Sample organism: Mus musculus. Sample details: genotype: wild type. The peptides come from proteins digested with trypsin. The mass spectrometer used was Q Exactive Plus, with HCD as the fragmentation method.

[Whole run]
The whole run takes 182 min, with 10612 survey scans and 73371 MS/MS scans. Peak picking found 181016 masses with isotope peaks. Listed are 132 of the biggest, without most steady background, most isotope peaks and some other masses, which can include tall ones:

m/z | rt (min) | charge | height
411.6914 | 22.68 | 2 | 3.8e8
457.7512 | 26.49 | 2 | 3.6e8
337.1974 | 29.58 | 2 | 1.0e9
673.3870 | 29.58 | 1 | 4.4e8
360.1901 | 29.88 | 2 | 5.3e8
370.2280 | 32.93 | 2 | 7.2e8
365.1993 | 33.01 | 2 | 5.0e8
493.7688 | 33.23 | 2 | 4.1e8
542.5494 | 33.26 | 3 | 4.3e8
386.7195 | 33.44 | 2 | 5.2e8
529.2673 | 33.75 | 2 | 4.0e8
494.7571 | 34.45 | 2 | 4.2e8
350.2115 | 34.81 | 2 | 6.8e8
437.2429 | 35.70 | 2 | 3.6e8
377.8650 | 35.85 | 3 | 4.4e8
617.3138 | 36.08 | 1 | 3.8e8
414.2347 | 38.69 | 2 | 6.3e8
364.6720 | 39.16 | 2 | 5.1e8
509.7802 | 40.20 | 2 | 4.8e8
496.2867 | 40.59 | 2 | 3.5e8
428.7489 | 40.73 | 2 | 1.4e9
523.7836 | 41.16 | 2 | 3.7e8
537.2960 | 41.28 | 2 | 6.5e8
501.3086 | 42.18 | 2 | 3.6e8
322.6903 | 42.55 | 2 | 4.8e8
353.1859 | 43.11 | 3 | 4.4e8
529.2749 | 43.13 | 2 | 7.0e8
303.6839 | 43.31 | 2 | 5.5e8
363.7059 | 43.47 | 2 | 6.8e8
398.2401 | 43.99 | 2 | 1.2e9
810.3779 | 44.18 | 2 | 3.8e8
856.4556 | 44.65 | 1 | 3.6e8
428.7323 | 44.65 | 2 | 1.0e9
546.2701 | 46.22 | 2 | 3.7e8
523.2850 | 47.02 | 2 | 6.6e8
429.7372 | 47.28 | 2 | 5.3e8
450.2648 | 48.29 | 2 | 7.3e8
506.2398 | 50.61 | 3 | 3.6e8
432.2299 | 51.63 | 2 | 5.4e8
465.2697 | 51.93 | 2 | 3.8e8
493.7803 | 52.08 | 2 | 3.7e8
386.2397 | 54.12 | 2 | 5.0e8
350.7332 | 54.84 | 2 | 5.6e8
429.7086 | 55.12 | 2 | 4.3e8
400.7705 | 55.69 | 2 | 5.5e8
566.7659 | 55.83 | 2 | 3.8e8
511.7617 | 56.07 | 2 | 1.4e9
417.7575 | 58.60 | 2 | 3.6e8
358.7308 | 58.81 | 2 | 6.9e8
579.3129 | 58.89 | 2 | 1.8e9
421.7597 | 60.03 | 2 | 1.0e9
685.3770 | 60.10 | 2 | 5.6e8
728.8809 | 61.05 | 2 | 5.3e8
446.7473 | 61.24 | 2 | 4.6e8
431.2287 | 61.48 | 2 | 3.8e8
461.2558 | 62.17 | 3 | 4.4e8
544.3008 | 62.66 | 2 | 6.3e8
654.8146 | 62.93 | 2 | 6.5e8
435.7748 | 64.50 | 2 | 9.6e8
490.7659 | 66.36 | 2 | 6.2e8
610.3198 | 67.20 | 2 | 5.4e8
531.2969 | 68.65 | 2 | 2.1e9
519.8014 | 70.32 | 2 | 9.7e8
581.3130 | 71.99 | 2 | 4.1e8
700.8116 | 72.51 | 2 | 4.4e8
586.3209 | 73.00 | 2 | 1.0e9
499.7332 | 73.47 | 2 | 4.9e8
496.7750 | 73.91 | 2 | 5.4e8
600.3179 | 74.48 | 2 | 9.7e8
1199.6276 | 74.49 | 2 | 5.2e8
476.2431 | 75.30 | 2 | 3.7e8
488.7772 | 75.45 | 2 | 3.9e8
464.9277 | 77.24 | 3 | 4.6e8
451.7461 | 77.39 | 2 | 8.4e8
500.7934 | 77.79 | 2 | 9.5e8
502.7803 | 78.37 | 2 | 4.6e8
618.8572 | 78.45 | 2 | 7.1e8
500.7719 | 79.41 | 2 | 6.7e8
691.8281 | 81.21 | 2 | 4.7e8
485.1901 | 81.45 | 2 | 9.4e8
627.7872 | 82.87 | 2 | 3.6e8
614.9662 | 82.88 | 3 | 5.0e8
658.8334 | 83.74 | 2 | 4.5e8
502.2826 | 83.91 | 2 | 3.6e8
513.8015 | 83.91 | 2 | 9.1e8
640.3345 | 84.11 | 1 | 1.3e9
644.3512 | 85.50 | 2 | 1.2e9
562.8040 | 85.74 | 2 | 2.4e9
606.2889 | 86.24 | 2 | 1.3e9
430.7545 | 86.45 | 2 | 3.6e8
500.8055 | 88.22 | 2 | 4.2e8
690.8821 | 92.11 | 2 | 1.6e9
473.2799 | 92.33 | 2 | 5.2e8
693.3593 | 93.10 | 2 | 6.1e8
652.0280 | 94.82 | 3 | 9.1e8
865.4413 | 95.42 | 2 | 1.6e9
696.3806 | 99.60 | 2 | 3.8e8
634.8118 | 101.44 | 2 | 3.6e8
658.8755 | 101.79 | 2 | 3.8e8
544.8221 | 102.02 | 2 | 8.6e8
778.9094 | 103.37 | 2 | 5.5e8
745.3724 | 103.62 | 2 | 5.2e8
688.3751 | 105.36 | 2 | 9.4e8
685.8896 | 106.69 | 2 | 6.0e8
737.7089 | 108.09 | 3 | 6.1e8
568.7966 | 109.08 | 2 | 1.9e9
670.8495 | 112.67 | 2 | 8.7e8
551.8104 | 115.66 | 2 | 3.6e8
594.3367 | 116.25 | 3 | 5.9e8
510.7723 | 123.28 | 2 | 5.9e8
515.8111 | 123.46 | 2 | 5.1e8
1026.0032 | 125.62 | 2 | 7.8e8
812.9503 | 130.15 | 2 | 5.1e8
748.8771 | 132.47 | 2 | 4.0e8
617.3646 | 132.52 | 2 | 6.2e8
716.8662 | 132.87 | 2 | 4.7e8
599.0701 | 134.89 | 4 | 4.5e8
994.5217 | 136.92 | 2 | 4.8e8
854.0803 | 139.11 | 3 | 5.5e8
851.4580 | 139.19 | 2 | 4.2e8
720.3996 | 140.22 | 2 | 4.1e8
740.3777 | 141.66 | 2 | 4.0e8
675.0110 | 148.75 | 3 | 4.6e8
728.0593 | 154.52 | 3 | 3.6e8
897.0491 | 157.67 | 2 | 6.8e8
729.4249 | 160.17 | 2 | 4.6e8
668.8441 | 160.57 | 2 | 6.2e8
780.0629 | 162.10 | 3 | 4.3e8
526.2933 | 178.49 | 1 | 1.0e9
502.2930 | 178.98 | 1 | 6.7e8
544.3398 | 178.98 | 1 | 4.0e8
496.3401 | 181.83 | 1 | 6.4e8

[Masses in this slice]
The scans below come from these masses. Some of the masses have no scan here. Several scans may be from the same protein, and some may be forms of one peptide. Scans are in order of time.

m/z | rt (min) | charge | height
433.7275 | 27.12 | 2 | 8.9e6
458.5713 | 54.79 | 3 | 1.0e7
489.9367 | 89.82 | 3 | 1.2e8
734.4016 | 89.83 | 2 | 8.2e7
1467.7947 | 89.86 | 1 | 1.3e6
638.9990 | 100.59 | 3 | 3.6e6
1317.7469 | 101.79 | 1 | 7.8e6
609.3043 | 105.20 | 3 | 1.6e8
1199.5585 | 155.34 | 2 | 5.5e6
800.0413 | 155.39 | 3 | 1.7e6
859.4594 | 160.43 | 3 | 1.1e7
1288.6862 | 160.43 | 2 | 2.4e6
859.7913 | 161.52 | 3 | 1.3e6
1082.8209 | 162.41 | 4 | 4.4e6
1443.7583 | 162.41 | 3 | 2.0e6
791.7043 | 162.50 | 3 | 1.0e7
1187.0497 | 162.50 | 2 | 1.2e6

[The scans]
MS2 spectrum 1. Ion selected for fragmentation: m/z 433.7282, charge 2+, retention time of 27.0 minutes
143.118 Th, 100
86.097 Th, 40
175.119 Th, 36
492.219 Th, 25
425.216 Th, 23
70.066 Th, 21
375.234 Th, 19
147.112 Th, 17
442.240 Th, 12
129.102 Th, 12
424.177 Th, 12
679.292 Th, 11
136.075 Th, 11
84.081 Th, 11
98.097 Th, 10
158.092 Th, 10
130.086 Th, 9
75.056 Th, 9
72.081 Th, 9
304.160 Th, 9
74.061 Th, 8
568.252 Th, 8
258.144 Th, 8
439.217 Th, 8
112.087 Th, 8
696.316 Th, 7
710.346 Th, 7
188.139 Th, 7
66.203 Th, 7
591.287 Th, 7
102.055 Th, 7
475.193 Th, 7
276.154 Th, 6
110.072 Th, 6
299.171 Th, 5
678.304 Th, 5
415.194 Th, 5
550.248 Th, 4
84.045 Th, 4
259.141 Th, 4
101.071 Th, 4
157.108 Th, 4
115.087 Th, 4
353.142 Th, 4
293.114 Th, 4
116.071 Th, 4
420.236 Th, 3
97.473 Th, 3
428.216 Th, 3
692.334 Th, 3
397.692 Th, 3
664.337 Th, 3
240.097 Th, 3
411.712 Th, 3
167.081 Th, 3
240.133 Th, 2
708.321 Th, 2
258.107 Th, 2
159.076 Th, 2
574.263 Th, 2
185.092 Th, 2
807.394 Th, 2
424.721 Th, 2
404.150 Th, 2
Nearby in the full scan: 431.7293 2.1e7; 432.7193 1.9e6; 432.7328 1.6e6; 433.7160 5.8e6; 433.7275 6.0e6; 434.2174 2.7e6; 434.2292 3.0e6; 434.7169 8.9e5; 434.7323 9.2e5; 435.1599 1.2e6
Likeliest peptide: RGYDVTR (very strong, 98%)
Source protein: NADP-dependent malic enzyme, mitochondrial (Me3, Q8BMF3)
Identified fragments:
72.081  immonium V
74.061  immonium T
112.087  immonium R-17
136.075  immonium Y
157.108  y1-18
158.092  y1-17
175.119  y1
259.141  y2-17
375.234  y3
424.721  prec-18(2+)
425.216  prec-17(2+)
475.193  b4-17
492.219  b4
574.263  b5-17
591.287  b5
664.337  a6
692.334  b6
710.346  y6

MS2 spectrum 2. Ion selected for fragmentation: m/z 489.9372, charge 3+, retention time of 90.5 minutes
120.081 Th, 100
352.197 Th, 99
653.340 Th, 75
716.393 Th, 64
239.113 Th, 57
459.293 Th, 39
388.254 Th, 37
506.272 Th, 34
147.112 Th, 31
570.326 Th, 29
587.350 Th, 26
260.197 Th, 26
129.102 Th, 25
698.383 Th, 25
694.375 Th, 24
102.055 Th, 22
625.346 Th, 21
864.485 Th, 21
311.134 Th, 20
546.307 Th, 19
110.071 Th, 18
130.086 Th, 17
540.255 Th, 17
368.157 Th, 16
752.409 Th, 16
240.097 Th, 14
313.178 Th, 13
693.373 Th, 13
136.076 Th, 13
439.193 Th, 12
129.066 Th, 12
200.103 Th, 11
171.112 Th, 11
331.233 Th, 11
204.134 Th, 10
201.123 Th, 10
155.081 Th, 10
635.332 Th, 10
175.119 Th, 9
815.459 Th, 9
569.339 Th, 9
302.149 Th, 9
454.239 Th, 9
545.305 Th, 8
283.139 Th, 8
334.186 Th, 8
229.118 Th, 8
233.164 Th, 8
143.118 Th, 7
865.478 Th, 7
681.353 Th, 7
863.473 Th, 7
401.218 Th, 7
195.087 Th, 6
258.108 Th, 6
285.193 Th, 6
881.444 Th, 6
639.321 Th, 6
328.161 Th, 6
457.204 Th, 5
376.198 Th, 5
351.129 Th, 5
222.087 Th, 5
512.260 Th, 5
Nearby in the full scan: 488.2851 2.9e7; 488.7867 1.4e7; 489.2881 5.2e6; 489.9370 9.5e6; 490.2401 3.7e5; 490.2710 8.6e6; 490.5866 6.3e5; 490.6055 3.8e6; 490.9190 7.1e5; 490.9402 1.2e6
Likeliest peptide: THLPGFVEQAGALK (very strong, 99%)
Source protein: Peroxiredoxin-5, mitochondrial (Prdx5, P99029)
Identified fragments:
102.055  immonium E
110.071  immonium H
120.081  immonium F
129.066  internal AG
129.102  y1-18
130.086  y1-17
147.112  y1
155.081  internal PG
200.103  internal QA
201.123  internal VE-28
229.118  internal VE
239.113  b2
240.097  internal EQ-18
258.108  internal EQ
260.197  y2
302.149  internal PGF
328.161  internal QAGA
331.233  y3
334.186  b3-18
352.197  b3
388.254  y4
401.218  internal PGFV
459.293  y5
506.272  b5
570.326  y6-17
587.350  y6
625.346  a6
635.332  b6-18
653.340  b6
698.383  y7-18
716.393  y7
752.409  b7
815.459  y8
881.444  b8

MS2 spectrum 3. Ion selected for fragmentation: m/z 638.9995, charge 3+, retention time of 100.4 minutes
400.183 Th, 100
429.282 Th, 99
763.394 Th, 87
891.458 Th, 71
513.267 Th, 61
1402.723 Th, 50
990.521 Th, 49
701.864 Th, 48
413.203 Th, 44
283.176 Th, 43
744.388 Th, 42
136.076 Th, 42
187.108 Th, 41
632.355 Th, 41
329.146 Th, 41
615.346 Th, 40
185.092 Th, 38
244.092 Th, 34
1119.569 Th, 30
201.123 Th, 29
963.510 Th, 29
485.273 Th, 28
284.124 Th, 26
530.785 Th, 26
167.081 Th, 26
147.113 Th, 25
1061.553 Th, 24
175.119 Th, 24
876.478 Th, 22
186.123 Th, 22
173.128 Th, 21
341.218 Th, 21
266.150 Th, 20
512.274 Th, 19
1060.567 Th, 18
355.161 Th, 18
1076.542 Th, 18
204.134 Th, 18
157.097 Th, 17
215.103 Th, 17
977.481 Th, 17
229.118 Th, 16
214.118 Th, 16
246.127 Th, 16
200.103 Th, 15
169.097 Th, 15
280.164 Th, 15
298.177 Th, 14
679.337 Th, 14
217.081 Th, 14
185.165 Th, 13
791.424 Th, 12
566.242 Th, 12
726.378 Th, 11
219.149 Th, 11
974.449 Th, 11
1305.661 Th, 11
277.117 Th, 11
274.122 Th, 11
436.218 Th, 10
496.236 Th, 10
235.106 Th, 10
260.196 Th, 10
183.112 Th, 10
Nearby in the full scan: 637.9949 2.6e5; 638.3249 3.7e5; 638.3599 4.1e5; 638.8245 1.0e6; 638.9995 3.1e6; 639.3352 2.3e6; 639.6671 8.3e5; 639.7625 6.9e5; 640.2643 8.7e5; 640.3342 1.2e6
Likeliest peptide: [+57.0215]-VGDAIPSVEVFEGEPGKK (strong, 85%)
Source protein: Peroxiredoxin-5, mitochondrial (Prdx5, P99029)
Identified fragments:
147.113  y1
157.097  b1
167.081  internal PS-18
169.097  internal SV-18
185.092  internal PS
186.123  a2
187.108  internal SV
201.123  internal VE-28
214.118  b2
229.118  internal VE
244.092  internal GDA
277.117  internal FE
280.164  internal IPS-18
283.176  internal PGK
284.124  internal GEP
298.177  internal IPS
329.146  b3
400.183  b4
413.203  internal PSVE
429.282  y4
485.273  a5
512.274  internal PSVEV
513.267  b5
615.346  y6
679.337  b7-18
701.864  y13(2+)
726.378  y7-18
744.388  y7
891.458  y8
990.521  y9
1119.569  y10
1305.661  y12
1402.723  y13

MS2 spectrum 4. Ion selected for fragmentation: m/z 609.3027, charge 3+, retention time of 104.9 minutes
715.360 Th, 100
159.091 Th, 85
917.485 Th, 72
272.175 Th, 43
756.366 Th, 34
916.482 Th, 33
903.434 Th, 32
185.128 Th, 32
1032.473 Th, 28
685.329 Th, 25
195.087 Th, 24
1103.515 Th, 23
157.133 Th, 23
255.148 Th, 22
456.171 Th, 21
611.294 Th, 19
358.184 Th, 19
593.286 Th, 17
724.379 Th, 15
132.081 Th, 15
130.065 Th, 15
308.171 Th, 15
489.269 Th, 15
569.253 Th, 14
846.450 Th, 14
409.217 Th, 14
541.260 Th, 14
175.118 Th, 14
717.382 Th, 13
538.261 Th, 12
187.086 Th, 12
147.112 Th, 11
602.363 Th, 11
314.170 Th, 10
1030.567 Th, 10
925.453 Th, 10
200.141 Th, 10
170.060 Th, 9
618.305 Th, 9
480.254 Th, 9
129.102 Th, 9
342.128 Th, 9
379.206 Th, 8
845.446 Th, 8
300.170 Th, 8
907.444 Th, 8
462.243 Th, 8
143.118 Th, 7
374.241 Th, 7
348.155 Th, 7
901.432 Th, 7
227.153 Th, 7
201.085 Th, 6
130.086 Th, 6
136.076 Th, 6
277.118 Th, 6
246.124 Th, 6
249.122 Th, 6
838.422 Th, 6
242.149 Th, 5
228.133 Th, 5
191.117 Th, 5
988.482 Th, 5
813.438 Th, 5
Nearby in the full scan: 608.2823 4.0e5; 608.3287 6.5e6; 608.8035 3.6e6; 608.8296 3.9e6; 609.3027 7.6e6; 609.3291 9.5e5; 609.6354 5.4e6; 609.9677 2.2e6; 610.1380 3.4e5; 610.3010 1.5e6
Likeliest peptide: GHIATMLNSWPEDNIK (very strong, 99%)
Source protein: NADP-dependent malic enzyme, mitochondrial (Me3, Q8BMF3)
Identified fragments:
129.102  y1-18
130.086  y1-17
147.112  y1
159.091  immonium W
195.087  b2
308.171  b3
342.128  internal PED
358.184  y6(2+)
374.241  y3
379.206  b4
456.171  internal PEDN
462.243  b5-18
480.254  b5
489.269  y4
569.253  internal PEDNI
593.286  b6-18
611.294  b6
618.305  y5
715.360  y6
724.379  b7
838.422  b8
901.432  y7
907.444  b9-18
925.453  b9
Probable co-eluting peptide: IAEFAFEYAR/2 at m/z 608.80, with y1 175.118, b2 185.128, b3 314.170, y3 409.217, y4 538.261, y5 685.329, y6 756.366, y7 903.434, y8 1032.473, y9 1103.515

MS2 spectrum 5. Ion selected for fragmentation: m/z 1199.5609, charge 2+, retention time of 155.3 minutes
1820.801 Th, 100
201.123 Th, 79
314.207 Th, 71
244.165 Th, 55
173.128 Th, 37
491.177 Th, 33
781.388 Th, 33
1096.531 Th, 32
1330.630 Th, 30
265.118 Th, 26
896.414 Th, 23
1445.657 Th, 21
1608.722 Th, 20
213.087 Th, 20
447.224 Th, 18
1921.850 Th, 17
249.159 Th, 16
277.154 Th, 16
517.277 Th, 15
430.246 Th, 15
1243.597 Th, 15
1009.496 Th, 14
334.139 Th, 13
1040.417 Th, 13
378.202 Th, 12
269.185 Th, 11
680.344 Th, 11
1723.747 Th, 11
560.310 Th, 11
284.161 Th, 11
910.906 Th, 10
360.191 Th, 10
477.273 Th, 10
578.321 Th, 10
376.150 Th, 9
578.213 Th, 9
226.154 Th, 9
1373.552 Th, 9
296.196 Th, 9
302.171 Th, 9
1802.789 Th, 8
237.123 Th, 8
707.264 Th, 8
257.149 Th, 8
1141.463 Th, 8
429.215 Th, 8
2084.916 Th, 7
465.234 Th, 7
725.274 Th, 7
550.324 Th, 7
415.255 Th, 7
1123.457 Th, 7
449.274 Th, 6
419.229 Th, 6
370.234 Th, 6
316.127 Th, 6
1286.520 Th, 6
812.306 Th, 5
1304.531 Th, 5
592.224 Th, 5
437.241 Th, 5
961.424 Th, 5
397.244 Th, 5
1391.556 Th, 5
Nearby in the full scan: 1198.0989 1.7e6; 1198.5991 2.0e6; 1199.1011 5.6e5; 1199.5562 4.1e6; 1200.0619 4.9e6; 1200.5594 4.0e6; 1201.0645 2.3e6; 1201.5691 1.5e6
Likeliest peptide: SLIYTPDYDSFSLDTYSWPK (very strong, 99%)
Source protein: NADP-dependent malic enzyme, mitochondrial (Me3, Q8BMF3)
Identified fragments:
173.128  a2
201.123  b2
213.087  internal PD
226.154  y2-18
237.123  internal YT-28
244.165  y2
249.159  internal IY-28
265.118  internal YT
277.154  internal IY
296.196  b3-18
314.207  b3
360.191  internal IYT-18
376.150  internal PDY
378.202  internal IYT
430.246  y3
449.274  a4
477.273  b4
491.177  internal PDYD
517.277  y4
550.324  a5
560.310  b5-18
578.213  internal PDYDS
578.321  b5
680.344  y5
725.274  internal PDYDSF
781.388  y6
896.414  y7
910.906  y15(2+)
961.424  y16(2+)
1009.496  y8
1096.531  y9
1243.597  y10
1330.630  y11
1445.657  y12
1608.722  y13
1723.747  y14
1802.789  y15-18
1820.801  y15
1921.850  y16
2084.916  y17

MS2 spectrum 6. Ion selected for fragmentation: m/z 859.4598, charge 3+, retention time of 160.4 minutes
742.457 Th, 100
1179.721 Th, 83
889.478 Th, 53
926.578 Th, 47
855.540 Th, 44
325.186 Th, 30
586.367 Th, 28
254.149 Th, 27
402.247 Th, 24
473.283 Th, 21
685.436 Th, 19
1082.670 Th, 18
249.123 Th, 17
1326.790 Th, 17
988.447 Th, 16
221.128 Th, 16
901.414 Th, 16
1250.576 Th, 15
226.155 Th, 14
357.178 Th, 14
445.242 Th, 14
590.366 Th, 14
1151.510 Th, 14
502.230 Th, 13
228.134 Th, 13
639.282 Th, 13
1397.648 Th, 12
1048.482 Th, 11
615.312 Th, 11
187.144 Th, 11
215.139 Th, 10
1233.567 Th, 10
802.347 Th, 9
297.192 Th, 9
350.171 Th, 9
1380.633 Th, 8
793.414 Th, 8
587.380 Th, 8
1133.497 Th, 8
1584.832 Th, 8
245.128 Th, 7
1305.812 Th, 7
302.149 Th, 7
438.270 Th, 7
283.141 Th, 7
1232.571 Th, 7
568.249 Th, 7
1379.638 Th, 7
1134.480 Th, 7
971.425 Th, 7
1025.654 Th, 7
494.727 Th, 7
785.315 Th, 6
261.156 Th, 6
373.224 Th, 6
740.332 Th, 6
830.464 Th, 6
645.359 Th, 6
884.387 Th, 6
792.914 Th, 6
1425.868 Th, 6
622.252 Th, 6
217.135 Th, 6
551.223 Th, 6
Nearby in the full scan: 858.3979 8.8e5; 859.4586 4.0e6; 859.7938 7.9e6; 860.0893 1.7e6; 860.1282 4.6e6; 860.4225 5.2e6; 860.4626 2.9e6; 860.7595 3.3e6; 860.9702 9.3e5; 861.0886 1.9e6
Likeliest peptide: TFTPGQGNNAYVFPGVALGVIAGGIR (very strong, 99%)
Source protein: NADP-dependent malic enzyme, mitochondrial (Me3, Q8BMF3)
Identified fragments:
217.135  internal FP-28
221.128  a2
228.134  internal GVA
245.128  internal FP
249.123  b2
254.149  internal PGV
283.141  internal PGQ
302.149  internal FPG
325.186  internal PGVA
350.171  b3
402.247  y4
438.270  internal PGVAL
473.283  y5
568.249  internal PGQGNN
586.367  y6
590.366  y13(2+)
685.436  y7
742.457  y8
855.540  y9
926.578  y10
971.425  b10-17
988.447  b10
1025.654  y11
1082.670  y12
1133.497  b11-18
1134.480  b11-17
1151.510  b11
1179.721  y13
1232.571  b12-18
1233.567  b12-18 13C
1250.576  b12
1326.790  y14
1379.638  b13-18
1380.633  b13-17
1397.648  b13
1425.868  y15

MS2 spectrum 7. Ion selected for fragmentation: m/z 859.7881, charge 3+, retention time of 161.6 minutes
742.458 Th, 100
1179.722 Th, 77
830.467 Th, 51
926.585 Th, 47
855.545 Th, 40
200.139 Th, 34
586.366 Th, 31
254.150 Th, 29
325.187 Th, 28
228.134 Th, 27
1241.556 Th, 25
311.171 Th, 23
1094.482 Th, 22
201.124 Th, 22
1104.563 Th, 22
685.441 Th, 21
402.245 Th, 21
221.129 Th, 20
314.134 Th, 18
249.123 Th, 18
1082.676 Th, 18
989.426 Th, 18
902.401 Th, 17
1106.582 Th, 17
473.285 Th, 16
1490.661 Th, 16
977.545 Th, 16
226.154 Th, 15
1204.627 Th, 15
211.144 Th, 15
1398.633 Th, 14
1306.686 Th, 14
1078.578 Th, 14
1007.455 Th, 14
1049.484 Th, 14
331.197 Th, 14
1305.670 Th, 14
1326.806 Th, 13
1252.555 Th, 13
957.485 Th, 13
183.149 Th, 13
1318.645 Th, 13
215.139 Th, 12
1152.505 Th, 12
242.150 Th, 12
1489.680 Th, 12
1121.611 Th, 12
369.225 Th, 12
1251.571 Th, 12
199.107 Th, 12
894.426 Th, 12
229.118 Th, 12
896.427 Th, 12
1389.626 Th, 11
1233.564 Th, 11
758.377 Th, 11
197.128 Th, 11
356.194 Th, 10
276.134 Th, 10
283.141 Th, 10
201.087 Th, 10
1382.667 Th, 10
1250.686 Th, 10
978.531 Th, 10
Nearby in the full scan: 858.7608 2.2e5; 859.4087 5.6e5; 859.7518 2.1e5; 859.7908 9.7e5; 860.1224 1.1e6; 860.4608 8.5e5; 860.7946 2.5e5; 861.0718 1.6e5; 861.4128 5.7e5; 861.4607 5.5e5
Likeliest peptide: TFTPGQGN[+0.9840]NAYVFPGVALGVIAGGIR (weak, 40%) / TFTPGQGNN[+0.9840]AYVFPGVALGVIAGGIR (very weak, 35%) / TFTPGQ[+0.9840]GNNAYVFPGVALGVIAGGIR (very weak, 20%)
Source protein: NADP-dependent malic enzyme, mitochondrial (Me3, Q8BMF3)
Identified fragments (top candidate):
199.107  internal TP
221.129  a2
228.134  internal GVA
242.150  internal ALG
249.123  b2
254.150  internal PGV
283.141  internal PGQ
325.187  internal PGVA
402.245  y4
473.285  y5
586.366  y6
685.441  y7
742.458  y8
830.467  y17(2+)
855.545  y9
926.585  y10
989.426  b10
1082.676  y12
1152.505  b11
1179.722  y13
1233.564  b12-18
1251.571  b12
1326.806  y14
1398.633  b13

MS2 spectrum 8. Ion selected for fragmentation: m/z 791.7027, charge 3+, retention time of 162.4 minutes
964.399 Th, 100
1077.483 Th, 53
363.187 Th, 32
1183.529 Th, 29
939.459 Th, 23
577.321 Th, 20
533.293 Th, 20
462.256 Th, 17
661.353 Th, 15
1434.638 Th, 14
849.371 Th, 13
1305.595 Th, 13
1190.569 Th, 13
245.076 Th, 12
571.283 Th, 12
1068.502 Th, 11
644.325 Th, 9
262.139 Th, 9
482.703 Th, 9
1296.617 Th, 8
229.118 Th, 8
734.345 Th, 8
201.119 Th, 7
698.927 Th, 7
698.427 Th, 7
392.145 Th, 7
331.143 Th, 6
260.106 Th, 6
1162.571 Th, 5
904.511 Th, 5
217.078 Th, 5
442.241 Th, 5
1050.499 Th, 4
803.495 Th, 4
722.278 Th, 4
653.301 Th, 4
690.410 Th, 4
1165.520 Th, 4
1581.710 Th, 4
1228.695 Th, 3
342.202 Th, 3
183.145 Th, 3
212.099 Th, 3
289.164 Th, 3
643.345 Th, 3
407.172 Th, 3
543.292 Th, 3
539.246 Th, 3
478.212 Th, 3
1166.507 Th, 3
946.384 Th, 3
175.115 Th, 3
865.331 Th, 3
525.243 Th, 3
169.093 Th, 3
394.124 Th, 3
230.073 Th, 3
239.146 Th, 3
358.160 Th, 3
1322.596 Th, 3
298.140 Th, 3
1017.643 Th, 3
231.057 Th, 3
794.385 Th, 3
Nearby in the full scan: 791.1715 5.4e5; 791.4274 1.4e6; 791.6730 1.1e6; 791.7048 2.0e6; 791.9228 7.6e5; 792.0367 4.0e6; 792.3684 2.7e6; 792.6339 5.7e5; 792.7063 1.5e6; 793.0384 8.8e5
Likeliest peptide: VRGEEYDDLLDEFMQAVTDK (very strong, 99%)
Source protein: NADP-dependent malic enzyme, mitochondrial (Me3, Q8BMF3)
Identified fragments:
229.118  internal DL
245.076  internal DE
260.106  internal MQ
262.139  y2
331.143  internal MQA
342.202  internal DLL
358.160  internal LDE
363.187  y3
392.145  internal DEF
394.124  internal YDD
407.172  internal FMQ
442.241  b4
462.256  y4
478.212  internal FMQA
482.703  b8(2+)
533.293  y5
539.246  b9(2+)
543.292  a5
571.283  b5
643.345  y6-18
644.325  y6-17
653.301  b11(2+)
661.353  y6
734.345  b6
849.371  b7
939.459  y8
946.384  b8-18
964.399  b8
1050.499  y9-18
1068.502  y9
1077.483  b9
1162.571  a10
1165.520  y10-18
1166.507  y10-17
1183.529  y10
1190.569  b10
1296.617  y11
1305.595  b11
1434.638  b12
1581.710  b13

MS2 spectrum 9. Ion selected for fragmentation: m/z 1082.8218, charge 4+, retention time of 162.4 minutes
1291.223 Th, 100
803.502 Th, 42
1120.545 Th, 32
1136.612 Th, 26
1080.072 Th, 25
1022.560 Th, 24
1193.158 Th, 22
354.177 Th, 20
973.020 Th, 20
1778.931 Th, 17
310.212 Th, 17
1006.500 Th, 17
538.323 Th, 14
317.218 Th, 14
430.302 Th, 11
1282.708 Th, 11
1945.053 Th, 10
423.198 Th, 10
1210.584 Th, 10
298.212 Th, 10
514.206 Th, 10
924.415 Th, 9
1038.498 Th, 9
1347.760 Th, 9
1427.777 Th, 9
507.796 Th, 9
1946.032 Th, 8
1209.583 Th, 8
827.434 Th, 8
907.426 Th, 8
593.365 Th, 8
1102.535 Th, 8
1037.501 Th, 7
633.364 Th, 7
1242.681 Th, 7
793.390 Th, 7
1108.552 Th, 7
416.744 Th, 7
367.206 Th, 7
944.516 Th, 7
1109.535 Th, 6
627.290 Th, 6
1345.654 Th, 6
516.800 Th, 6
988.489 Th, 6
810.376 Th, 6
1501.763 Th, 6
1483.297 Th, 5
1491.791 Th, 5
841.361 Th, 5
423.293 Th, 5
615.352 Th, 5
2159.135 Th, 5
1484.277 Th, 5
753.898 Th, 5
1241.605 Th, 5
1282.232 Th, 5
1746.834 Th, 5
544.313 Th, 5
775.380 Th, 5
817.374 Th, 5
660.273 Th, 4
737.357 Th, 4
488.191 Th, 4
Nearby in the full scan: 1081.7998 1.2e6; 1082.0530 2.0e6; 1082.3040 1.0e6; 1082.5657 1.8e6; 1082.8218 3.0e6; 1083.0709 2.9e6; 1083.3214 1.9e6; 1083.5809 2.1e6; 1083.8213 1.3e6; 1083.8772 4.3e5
Likeliest peptide: LALYTAC[+57.0215]GGVNPQQC[+57.0215]LPVLLDVGTNNEELLRDPLYIGLK with an M+1 precursor (very strong, 99%)
Source protein: NADP-dependent malic enzyme, mitochondrial (Me3, Q8BMF3)
Identified fragments:
298.212  b3
310.212  internal LPV
317.218  y3
354.177  internal PQQ
423.293  internal LPVL
430.302  y4
514.206  internal PQQC[+57.0215]
538.323  internal PVLLD
544.313  b5-18
593.365  y5
615.352  b6-18
627.290  internal PQQC[+57.0215]L
633.364  b6
775.380  b7-18
793.390  b7
803.502  y7
907.426  b9
944.516  y16(2+)
973.020  y17(2+)
988.489  b10-18
1006.500  b10
1022.560  y18(2+)
1080.072  y19(2+)
1102.535  b11-18
1120.545  b11
1136.612  y20(2+)
1193.158  y21(2+)
1242.681  y22(2+)
1282.708  y23-17(2+)
1291.223  y23(2+)
1345.654  b13
1347.760  y24(2+)
1427.777  y25(2+)
1483.297  y26-17(2+)
1491.791  y26(2+)
1746.834  b16
1945.053  y17
2159.135  y19

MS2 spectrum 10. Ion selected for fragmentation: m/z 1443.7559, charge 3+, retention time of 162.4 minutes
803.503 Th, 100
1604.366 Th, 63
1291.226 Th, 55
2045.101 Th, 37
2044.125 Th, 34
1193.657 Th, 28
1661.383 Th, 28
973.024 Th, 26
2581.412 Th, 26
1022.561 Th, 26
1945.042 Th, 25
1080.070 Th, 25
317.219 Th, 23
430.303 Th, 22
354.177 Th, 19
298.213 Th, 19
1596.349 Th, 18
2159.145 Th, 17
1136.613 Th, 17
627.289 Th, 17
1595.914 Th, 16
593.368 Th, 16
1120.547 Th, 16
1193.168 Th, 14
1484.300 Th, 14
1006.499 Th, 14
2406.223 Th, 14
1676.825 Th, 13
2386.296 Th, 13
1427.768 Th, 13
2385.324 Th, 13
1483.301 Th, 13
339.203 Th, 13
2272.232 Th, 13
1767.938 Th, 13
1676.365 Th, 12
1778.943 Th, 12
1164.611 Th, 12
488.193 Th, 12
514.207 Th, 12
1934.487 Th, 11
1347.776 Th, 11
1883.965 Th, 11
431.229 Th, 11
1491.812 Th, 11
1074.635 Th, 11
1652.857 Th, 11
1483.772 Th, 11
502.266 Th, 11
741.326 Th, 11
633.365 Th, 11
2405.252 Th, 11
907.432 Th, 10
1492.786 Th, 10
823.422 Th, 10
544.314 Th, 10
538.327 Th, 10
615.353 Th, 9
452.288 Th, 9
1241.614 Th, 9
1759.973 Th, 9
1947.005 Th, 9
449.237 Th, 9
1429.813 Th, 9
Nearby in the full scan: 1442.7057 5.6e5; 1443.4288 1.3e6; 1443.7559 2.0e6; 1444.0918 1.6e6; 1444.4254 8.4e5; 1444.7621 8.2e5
Likeliest peptide: LALYTAC[+57.0215]GGVNPQQC[+57.0215]LPVLLDVGTNNEELLRDPLYIGLK with an M+2 precursor (very strong, 99%)
Source protein: NADP-dependent malic enzyme, mitochondrial (Me3, Q8BMF3)
Identified fragments:
298.213  b3
317.219  y3
354.177  internal PQQ
430.303  y4
449.237  internal ALYT
514.207  internal PQQC[+57.0215]
538.327  internal PVLLD
544.314  b5-18
593.368  y5
615.353  b6-18
627.289  internal PQQC[+57.0215]L
633.365  b6
803.503  y7
907.432  b9
973.024  y17(2+)
1006.499  b10
1022.561  y18(2+)
1074.635  y9
1080.070  y19(2+)
1120.547  b11
1136.613  y20(2+)
1193.168  y21(2+)
1291.226  y23(2+)
1347.776  y24(2+)
1427.768  y25(2+)
1483.301  y26-17(2+)
1491.812  y26(2+)
1604.366  y28(2+)
1652.857  y29-17(2+)
1661.383  y29(2+)
1767.938  y32(2+)
1945.042  y17
2044.125  y18
2159.145  y19
2272.232  y20
2385.324  y21
2581.412  y23

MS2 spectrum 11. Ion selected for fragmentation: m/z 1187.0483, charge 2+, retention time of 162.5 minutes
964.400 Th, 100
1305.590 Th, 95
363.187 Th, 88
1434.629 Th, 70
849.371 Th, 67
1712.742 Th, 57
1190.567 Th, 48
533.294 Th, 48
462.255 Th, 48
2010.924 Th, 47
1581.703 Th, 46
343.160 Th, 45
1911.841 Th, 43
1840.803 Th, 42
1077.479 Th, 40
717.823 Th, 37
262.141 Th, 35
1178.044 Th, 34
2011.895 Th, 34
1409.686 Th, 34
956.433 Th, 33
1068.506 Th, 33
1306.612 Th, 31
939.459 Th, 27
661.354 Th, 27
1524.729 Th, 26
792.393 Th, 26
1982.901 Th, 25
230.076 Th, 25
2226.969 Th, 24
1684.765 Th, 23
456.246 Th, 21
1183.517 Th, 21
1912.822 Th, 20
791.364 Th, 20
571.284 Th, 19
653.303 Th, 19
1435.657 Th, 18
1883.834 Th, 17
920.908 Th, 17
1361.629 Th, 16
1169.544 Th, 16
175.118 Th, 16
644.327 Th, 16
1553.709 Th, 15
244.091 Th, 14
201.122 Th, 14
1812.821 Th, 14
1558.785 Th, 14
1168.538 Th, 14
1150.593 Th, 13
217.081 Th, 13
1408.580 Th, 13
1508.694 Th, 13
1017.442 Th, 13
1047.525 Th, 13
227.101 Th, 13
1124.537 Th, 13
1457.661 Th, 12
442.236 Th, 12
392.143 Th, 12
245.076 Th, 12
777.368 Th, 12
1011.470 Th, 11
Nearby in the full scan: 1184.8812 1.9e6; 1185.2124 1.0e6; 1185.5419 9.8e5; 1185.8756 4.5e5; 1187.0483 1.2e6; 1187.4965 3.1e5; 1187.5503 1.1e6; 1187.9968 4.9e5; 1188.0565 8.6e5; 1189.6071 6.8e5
Same neutral mass as scan 8, in a different charge state and at about the same time. The peaks in common include that scan's y2, y3, y4, y5, y6, y8, y9 and y10.
Likeliest peptide: VRGEEYDDLLDEFMQAVTDK (very strong, 99%)
Source protein: NADP-dependent malic enzyme, mitochondrial (Me3, Q8BMF3)
Identified fragments:
201.122  internal VT
217.081  internal TD
245.076  internal DE
262.141  y2
363.187  y3
392.143  internal DEF
442.236  b4
462.255  y4
533.294  y5
571.284  b5
644.327  y6-17
653.303  b11(2+)
661.354  y6
717.823  b12(2+)
791.364  b13(2+)
792.393  y7
849.371  b7
920.908  b15(2+)
939.459  y8
956.433  b16(2+)
964.400  b8
1068.506  y9
1077.479  b9
1178.044  prec-18(2+)
1183.517  y10
1190.567  b10
1305.590  b11
1409.686  y12
1434.629  b12
1524.729  y13
1553.709  a13
1581.703  b13
1712.742  b14
1840.803  b15
1883.834  a16
1911.841  b16
2010.924  b17
2226.969  b19

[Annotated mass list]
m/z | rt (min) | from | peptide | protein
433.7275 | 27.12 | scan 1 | RGYDVTR | Me3
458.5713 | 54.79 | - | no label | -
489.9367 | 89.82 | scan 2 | THLPGFVEQAGALK | Prdx5
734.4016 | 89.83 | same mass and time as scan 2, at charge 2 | THLPGFVEQAGALK | Prdx5
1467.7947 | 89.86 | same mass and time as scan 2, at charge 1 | THLPGFVEQAGALK | Prdx5
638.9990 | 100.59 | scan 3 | [+57.0215]-VGDAIPSVEVFEGEPGKK | Prdx5
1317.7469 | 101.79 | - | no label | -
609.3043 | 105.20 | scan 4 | GHIATMLNSWPEDNIK | Me3
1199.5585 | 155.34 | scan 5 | SLIYTPDYDSFSLDTYSWPK | Me3
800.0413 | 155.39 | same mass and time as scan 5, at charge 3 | SLIYTPDYDSFSLDTYSWPK | Me3
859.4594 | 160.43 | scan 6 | TFTPGQGNNAYVFPGVALGVIAGGIR | Me3
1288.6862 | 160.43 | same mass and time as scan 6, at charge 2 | TFTPGQGNNAYVFPGVALGVIAGGIR | Me3
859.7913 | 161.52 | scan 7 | TFTPGQGN[+0.9840]NAYVFPGVALGVIAGGIR (site uncertain) | Me3
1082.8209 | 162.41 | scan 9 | LALYTAC[+57.0215]GGVNPQQC[+57.0215]LPVLLDVGTNNEELLRDPLYIGLK with an M+1 precursor | Me3
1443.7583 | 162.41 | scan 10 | LALYTAC[+57.0215]GGVNPQQC[+57.0215]LPVLLDVGTNNEELLRDPLYIGLK with an M+2 precursor | Me3
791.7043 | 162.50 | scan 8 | VRGEEYDDLLDEFMQAVTDK | Me3
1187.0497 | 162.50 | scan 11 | VRGEEYDDLLDEFMQAVTDK | Me3

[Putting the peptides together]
- Scans 1, 4, 5, 6, 7, 8, 9, 10 and 11: 6 peptides of NADP-dependent malic enzyme, mitochondrial (Me3, Q8BMF3). These scans cover residues 49-55, 166-181, 209-247, 251-270, 481-506 and 577-596 of its 604 residues.
- Scans 2 and 3: 2 peptides of Peroxiredoxin-5, mitochondrial (Prdx5, P99029). These scans cover residues 54-71 and 99-112 of its 210 residues.